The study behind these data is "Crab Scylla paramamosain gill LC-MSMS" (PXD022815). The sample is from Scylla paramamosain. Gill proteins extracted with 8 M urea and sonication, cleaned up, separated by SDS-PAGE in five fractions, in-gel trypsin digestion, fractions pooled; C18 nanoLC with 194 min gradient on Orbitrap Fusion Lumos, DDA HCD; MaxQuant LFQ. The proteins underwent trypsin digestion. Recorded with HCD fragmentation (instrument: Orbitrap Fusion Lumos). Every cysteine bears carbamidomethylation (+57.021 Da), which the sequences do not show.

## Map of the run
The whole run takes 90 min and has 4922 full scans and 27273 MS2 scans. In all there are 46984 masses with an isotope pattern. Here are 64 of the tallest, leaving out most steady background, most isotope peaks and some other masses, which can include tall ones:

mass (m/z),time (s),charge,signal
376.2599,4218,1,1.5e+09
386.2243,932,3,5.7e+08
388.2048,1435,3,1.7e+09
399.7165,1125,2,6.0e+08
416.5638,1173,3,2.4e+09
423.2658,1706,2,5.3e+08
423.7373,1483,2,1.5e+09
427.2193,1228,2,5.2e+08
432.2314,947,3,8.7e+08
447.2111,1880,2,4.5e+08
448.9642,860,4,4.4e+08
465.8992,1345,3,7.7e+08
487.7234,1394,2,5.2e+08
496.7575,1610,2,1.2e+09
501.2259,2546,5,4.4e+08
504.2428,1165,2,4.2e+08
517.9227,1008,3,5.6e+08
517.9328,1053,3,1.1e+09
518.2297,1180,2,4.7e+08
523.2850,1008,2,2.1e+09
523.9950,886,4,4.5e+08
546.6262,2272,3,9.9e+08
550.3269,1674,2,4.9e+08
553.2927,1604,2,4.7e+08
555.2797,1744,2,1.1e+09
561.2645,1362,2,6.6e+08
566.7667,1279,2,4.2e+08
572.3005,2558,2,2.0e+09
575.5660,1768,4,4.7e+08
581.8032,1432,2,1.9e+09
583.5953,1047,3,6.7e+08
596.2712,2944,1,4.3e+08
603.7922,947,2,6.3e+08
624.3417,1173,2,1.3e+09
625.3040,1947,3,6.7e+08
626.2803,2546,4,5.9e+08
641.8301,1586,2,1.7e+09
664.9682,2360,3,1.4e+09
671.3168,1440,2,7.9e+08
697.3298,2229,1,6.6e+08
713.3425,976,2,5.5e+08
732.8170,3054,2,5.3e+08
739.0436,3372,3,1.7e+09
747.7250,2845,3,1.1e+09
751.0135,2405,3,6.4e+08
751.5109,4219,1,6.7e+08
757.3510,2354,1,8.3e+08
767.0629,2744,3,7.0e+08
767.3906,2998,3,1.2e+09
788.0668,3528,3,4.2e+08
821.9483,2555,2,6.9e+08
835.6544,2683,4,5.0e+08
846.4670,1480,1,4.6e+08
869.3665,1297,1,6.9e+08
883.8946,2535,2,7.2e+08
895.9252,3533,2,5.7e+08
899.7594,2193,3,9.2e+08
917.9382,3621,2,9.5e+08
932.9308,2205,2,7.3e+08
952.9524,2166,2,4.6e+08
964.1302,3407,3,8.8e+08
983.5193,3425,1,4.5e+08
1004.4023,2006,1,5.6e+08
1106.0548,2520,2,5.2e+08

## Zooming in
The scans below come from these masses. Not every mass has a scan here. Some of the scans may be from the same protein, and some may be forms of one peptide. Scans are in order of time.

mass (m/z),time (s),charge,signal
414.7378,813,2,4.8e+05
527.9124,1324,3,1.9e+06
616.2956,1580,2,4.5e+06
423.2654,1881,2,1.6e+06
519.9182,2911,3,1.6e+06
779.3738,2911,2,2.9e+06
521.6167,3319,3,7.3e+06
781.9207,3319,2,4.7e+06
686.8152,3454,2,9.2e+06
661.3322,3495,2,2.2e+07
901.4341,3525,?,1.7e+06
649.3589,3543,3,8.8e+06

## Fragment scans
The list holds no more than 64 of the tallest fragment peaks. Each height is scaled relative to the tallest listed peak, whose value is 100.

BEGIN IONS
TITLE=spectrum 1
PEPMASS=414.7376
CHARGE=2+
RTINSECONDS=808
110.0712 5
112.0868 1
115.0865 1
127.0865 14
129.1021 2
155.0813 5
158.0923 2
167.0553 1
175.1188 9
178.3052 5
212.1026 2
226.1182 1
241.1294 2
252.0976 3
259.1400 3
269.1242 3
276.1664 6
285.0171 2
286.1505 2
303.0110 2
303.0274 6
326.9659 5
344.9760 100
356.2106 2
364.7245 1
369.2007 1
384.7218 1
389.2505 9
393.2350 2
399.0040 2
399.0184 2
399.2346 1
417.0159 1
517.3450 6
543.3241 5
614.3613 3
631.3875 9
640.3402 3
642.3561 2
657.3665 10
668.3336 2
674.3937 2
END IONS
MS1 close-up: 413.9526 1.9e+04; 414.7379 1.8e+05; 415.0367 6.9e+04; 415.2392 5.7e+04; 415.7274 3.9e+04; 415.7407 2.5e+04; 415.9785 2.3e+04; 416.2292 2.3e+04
Likeliest peptide: GPNK[+43.0058]ITR (moderate, 65%); [+43.0058]-GPNKITR (very low, 20%)
Positional isomers that this scan does not fully resolve.
Protein: Tyrosinase copper-binding domain-containing protein (O3P69_015363, A0AAW0T582)
Fragment assignments (top candidate): [(175.1188, "y(1)"), (276.1664, "y(2)"), (389.2505, "y(3)"), (674.3937, "y(5)"), (155.0813, "b(2)"), (269.1242, "b(3)"), (158.0923, "y(1)-NH3"), (259.1400, "y(2)-NH3"), (543.3241, "y(4)-NH3"), (657.3665, "y(5)-NH3"), (252.0976, "b(3)-NH3"), (212.1026, "b(4)-NH3^2+"), (127.0865, "a(2)"), (241.1294, "a(3)"), (399.2346, "internal-NK[+43.0058]I"), (112.0868, "imm(R-NH3)")]

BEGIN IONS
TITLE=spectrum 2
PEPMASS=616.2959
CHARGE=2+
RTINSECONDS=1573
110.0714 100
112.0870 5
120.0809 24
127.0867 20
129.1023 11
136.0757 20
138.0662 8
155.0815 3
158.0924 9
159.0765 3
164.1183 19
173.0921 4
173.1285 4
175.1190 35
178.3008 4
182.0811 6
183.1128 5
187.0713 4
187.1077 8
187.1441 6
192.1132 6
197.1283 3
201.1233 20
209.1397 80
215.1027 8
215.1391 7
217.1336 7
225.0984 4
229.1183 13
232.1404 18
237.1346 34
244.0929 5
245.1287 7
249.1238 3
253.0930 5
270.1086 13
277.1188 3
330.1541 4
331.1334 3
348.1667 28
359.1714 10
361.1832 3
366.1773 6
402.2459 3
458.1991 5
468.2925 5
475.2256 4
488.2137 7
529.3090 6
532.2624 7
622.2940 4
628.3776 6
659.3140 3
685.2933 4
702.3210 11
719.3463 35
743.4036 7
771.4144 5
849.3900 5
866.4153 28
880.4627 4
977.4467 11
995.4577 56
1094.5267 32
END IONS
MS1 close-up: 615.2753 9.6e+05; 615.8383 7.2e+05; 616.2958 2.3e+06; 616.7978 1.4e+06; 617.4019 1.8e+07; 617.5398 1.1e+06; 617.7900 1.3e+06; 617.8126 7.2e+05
Likeliest peptide: HVEFPFNEGR (very high, 99%)
Protein: Tyrosinase copper-binding domain-containing protein (O3P69_015363, A0AAW0T582)
Fragment assignments: [(175.1190, "y(1)"), (232.1404, "y(2)"), (361.1832, "y(3)"), (475.2256, "y(4)"), (622.2940, "y(5)"), (719.3463, "y(6)"), (866.4153, "y(7)"), (995.4577, "y(8)"), (1094.5267, "y(9)"), (237.1346, "b(2)"), (366.1773, "b(3)"), (158.0924, "y(1)-NH3"), (458.1991, "y(4)-NH3"), (702.3210, "y(6)-NH3"), (849.3900, "y(7)-NH3"), (977.4467, "y(8)-H2O"), (348.1667, "b(3)-H2O"), (209.1397, "a(2)"), (159.0765, "internal-EG-CO"), (187.0713, "internal-EG"), (201.1233, "internal-VE-CO"), (217.1336, "internal-FP-CO"), (229.1183, "internal-VE"), (244.0929, "internal-NE"), (245.1287, "internal-FP"), (249.1238, "internal-EF-CO"), (277.1188, "internal-EF"), (359.1714, "internal-PFN"), (488.2137, "internal-PFNE"), (110.0714, "imm(H)"), (112.0870, "imm(R-NH3)"), (120.0809, "imm(F)")]

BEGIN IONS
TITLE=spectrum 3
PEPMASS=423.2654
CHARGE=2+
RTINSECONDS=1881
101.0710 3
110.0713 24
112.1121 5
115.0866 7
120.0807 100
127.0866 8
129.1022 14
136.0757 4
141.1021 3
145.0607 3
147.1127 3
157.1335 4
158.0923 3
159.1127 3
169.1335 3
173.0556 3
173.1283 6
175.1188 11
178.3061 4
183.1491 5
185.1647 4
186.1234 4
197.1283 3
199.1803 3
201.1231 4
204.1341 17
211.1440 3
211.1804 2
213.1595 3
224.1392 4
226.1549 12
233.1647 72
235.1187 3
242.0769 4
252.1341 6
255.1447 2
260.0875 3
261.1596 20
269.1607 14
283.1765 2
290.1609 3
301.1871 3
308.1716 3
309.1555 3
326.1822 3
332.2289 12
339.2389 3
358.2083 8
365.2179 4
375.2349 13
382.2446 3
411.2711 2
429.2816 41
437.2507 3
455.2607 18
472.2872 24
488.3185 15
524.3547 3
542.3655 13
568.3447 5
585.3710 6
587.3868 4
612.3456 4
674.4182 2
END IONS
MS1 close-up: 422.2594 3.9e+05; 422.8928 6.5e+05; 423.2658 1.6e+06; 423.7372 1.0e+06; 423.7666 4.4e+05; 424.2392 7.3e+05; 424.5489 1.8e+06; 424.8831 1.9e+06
Likeliest peptide: FLLPK[+43.0058]GK (moderate, 80%)
Protein: Tyrosinase copper-binding domain-containing protein (O3P69_015363, A0AAW0T582), if the peptide is right
Fragment assignments: [(147.1127, "y(1)"), (204.1341, "y(2)"), (375.2349, "y(3)"), (472.2872, "y(4)"), (585.3710, "y(5)"), (261.1596, "b(2)"), (129.1022, "y(1)-H2O"), (186.1234, "y(2)-H2O"), (358.2083, "y(3)-NH3"), (455.2607, "y(4)-NH3"), (568.3447, "y(5)-NH3"), (233.1647, "a(2)"), (183.1491, "internal-LP-CO"), (211.1440, "internal-LP"), (269.1607, "internal-PK[+43.0058]"), (326.1822, "internal-PK[+43.0058]G"), (382.2446, "internal-LPK[+43.0058]"), (120.0807, "imm(F)")]

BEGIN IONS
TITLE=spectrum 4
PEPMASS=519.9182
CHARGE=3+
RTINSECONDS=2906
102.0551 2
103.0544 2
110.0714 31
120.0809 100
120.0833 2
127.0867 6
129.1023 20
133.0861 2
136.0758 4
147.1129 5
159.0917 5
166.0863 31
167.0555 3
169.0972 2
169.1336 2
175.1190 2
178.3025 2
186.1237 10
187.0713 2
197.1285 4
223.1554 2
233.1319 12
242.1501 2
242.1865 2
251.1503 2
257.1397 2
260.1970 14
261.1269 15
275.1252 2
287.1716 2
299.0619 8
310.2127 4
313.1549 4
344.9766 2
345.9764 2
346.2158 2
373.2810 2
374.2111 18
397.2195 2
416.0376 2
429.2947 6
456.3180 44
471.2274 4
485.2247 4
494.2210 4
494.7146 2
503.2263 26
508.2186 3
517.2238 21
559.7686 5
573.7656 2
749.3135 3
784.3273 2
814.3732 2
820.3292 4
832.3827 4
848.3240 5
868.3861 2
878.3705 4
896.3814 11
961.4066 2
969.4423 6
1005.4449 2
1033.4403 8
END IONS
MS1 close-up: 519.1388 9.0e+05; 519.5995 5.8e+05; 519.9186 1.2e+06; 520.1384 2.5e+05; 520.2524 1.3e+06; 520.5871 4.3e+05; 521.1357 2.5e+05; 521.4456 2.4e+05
Likeliest peptide: GKTEGM[+15.9949]EFHIVFF (very high, 99%)
Protein: Tyrosinase copper-binding domain-containing protein (O3P69_015363, A0AAW0T582)
Fragment assignments: [(166.0863, "y(1)"), (313.1549, "y(2)"), (186.1237, "b(2)"), (287.1716, "b(3)"), (749.3135, "b(7)"), (896.3814, "b(8)"), (1033.4403, "b(9)"), (517.2238, "b(9)^2+"), (573.7656, "b(10)^2+"), (169.0972, "b(2)-NH3"), (832.3827, "b(8)-CH4SO"), (878.3705, "b(8)-H2O"), (969.4423, "b(9)-CH4SO"), (508.2186, "b(9)-H2O^2+"), (868.3861, "a(8)"), (1005.4449, "a(9)"), (187.0713, "internal-EG"), (223.1554, "internal-HI-CO"), (251.1503, "internal-HI"), (102.0551, "imm(E)"), (110.0714, "imm(H)"), (120.0809, "imm(F)")]

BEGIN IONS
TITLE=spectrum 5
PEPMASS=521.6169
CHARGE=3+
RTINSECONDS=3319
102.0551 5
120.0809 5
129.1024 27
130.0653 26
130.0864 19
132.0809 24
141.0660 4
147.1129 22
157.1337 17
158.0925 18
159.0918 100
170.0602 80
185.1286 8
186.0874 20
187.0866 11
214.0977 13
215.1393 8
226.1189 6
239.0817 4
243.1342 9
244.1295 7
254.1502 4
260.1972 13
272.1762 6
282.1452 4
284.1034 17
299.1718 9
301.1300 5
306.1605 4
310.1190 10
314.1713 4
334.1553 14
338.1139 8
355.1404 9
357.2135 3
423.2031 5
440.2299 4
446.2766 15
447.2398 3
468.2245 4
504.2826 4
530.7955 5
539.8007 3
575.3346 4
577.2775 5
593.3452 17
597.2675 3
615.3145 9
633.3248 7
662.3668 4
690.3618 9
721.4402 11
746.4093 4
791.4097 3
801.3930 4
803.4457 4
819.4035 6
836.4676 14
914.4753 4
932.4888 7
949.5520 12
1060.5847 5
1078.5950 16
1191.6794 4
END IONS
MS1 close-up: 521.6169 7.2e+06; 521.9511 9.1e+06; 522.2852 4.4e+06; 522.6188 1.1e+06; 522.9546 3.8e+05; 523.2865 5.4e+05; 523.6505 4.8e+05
Likeliest peptide: WNAIELDKFWIK (very high, 99%)
Protein: Tyrosinase copper-binding domain-containing protein (O3P69_015363, A0AAW0T582)
Fragment assignments: [(147.1129, "y(1)"), (260.1972, "y(2)"), (446.2766, "y(3)"), (593.3452, "y(4)"), (721.4402, "y(5)"), (836.4676, "y(6)"), (949.5520, "y(7)"), (1078.5950, "y(8)"), (539.8007, "y(8)^2+"), (1191.6794, "y(9)"), (301.1300, "b(2)"), (129.1024, "y(1)-H2O"), (130.0864, "y(1)-NH3"), (575.3346, "y(4)-H2O"), (1060.5847, "y(8)-H2O"), (530.7955, "y(8)-H2O^2+"), (284.1034, "b(2)-NH3"), (355.1404, "b(3)-NH3"), (468.2245, "b(4)-NH3"), (597.2675, "b(5)-NH3"), (157.1337, "internal-AI-CO"), (158.0925, "internal-NA-CO"), (185.1286, "internal-AI"), (186.0874, "internal-NA"), (215.1393, "internal-IE-CO"), (243.1342, "internal-IE"), (244.1295, "internal-DK"), (299.1718, "internal-NAI"), (306.1605, "internal-FW-CO"), (314.1713, "internal-AIE"), (334.1553, "internal-FW"), (357.2135, "internal-LDK"), (447.2398, "internal-FWI"), (504.2826, "internal-LDKF"), (577.2775, "internal-DKFW"), (102.0551, "imm(E)"), (120.0809, "imm(F)"), (159.0918, "imm(W)")]

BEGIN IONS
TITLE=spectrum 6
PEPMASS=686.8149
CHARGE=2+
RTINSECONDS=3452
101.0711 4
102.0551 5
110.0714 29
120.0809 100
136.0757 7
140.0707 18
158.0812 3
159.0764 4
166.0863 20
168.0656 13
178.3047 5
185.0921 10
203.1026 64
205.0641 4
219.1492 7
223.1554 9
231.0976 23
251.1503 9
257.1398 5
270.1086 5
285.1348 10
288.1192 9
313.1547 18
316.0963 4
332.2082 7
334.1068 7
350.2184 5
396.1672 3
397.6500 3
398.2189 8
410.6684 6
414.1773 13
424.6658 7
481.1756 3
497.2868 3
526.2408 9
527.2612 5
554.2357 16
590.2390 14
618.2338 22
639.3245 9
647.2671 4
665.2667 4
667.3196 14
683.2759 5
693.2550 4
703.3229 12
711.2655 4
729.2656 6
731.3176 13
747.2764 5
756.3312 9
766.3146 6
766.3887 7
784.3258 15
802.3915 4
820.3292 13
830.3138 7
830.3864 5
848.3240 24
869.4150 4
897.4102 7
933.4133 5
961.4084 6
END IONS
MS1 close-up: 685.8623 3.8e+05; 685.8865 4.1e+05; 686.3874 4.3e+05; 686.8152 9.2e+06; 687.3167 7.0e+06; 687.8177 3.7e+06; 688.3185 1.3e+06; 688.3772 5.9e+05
Against scan 4, this peptide measures about 185.12 Da lighter. The peaks in common include scan 4's y(1) and y(2). Shifted by that mass, divided by the ion's charge: that scan's b(8) to 711.2655 (b(6) here), b(9) to 848.3240 (b(7) here), b(9)^2+ to 424.6658 (b(7)^2+ here).
Likeliest peptide: TEGM[+15.9949]EFHIVFF (very high, 99%)
Protein: Tyrosinase copper-binding domain-containing protein (O3P69_015363, A0AAW0T582)
Fragment assignments: [(166.0863, "y(1)"), (313.1547, "y(2)"), (231.0976, "b(2)"), (288.1192, "b(3)"), (711.2655, "b(6)"), (848.3240, "b(7)"), (424.6658, "b(7)^2+"), (961.4084, "b(8)"), (270.1086, "b(3)-H2O"), (647.2671, "b(6)-CH4SO"), (693.2550, "b(6)-H2O"), (784.3258, "b(7)-CH4SO"), (830.3138, "b(7)-H2O"), (897.4102, "b(8)-CH4SO"), (203.1026, "a(2)"), (820.3292, "a(7)"), (933.4133, "a(8)"), (205.0641, "internal-GM[+15.9949]"), (223.1554, "internal-HI-CO"), (251.1503, "internal-HI"), (257.1398, "internal-FH-CO"), (285.1348, "internal-FH"), (316.0963, "internal-EGM[+15.9949]-H2O"), (334.1068, "internal-EGM[+15.9949]"), (350.2184, "internal-HIV"), (396.1672, "internal-EFH-H2O"), (398.2189, "internal-FHI"), (414.1773, "internal-EFH"), (481.1756, "internal-GM[+15.9949]EF"), (497.2868, "internal-FHIV"), (527.2612, "internal-EFHI"), (102.0551, "imm(E)"), (110.0714, "imm(H)"), (120.0809, "imm(F)")]

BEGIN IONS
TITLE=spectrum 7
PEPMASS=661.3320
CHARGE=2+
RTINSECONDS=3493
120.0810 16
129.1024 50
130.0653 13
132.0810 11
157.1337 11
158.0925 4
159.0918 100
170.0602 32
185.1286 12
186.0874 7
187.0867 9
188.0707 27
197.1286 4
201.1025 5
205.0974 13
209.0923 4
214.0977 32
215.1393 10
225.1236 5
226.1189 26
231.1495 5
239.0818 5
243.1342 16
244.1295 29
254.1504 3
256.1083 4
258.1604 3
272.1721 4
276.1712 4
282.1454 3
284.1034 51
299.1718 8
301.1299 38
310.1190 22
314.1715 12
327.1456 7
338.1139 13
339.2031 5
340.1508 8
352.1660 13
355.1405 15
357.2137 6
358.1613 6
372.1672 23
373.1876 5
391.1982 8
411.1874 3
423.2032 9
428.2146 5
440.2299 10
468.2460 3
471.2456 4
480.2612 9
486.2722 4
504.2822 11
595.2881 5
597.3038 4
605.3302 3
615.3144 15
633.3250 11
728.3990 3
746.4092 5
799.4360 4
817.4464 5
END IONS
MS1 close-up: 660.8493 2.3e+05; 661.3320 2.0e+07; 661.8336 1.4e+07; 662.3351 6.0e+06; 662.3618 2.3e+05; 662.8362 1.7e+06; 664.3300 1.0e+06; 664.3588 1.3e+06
Compared with scan 5, the neutral mass is about 241.18 Da lighter. The peaks in common include that scan's b(2). Moved by the same mass: scan 5's y(3) to 205.0974 (y(1) here), y(4) to 352.1660 (y(2) here), y(5) to 480.2612 (y(3) here), y(6) to 595.2881 (y(4) here).
Likeliest peptide: WNAIELDKFW (very high, 99%)
Protein: Tyrosinase copper-binding domain-containing protein (O3P69_015363, A0AAW0T582)
Fragment assignments: [(205.0974, "y(1)"), (352.1660, "y(2)"), (480.2612, "y(3)"), (595.2881, "y(4)"), (301.1299, "b(2)"), (372.1672, "b(3)"), (187.0867, "y(1)-H2O"), (284.1034, "b(2)-NH3"), (355.1405, "b(3)-NH3"), (299.1718, "internal-NAI"), (314.1715, "internal-AIE"), (340.1508, "internal-ELD-H2O"), (357.2137, "internal-LDK"), (358.1613, "internal-ELD"), (391.1982, "internal-DKF"), (428.2146, "internal-NAIE"), (471.2456, "internal-IELD"), (504.2822, "internal-LDKF"), (120.0810, "imm(F)"), (159.0918, "imm(W)")]

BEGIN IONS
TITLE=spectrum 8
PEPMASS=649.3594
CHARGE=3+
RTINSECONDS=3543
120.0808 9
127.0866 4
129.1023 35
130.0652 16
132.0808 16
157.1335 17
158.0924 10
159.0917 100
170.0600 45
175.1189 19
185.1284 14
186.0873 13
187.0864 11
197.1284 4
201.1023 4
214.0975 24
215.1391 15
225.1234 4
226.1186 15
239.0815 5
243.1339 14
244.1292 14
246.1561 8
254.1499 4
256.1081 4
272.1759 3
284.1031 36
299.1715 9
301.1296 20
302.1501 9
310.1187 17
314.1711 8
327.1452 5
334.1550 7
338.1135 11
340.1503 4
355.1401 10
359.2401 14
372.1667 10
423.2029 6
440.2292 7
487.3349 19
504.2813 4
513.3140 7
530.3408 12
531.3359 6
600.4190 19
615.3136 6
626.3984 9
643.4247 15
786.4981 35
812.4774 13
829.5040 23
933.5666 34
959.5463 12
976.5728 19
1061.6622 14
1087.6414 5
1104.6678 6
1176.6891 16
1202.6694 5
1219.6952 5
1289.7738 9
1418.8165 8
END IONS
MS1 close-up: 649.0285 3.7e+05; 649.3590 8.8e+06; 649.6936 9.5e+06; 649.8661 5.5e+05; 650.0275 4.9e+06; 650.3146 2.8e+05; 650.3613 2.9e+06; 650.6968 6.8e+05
Likeliest peptide: no confident match

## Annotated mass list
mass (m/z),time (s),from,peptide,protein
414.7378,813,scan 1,GPNK[+43.0058]ITR (site uncertain),Tyrosinase copper-binding domain-containing protein (A0AAW0T582)
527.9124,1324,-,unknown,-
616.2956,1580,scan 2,HVEFPFNEGR,Tyrosinase copper-binding domain-containing protein (A0AAW0T582)
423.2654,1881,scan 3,FLLPK[+43.0058]GK (uncertain),"Tyrosinase copper-binding domain-containing protein (A0AAW0T582), if the peptide is right"
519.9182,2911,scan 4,GKTEGM[+15.9949]EFHIVFF,Tyrosinase copper-binding domain-containing protein (A0AAW0T582)
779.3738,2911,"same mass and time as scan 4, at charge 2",GKTEGM[+15.9949]EFHIVFF,Tyrosinase copper-binding domain-containing protein (A0AAW0T582)
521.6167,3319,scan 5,WNAIELDKFWIK,Tyrosinase copper-binding domain-containing protein (A0AAW0T582)
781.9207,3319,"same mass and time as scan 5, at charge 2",WNAIELDKFWIK,Tyrosinase copper-binding domain-containing protein (A0AAW0T582)
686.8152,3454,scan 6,TEGM[+15.9949]EFHIVFF,Tyrosinase copper-binding domain-containing protein (A0AAW0T582)
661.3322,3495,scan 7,WNAIELDKFW,Tyrosinase copper-binding domain-containing protein (A0AAW0T582)
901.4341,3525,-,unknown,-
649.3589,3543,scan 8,unknown,-

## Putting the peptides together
- Scans 1, 2, 4, 5, 6 and 7: 6 peptides of Tyrosinase copper-binding domain-containing protein (O3P69_015363, A0AAW0T582). These scans cover residues 513-534, 538-544 and 596-608 of its 676 residues. Scan 3 may belong here too.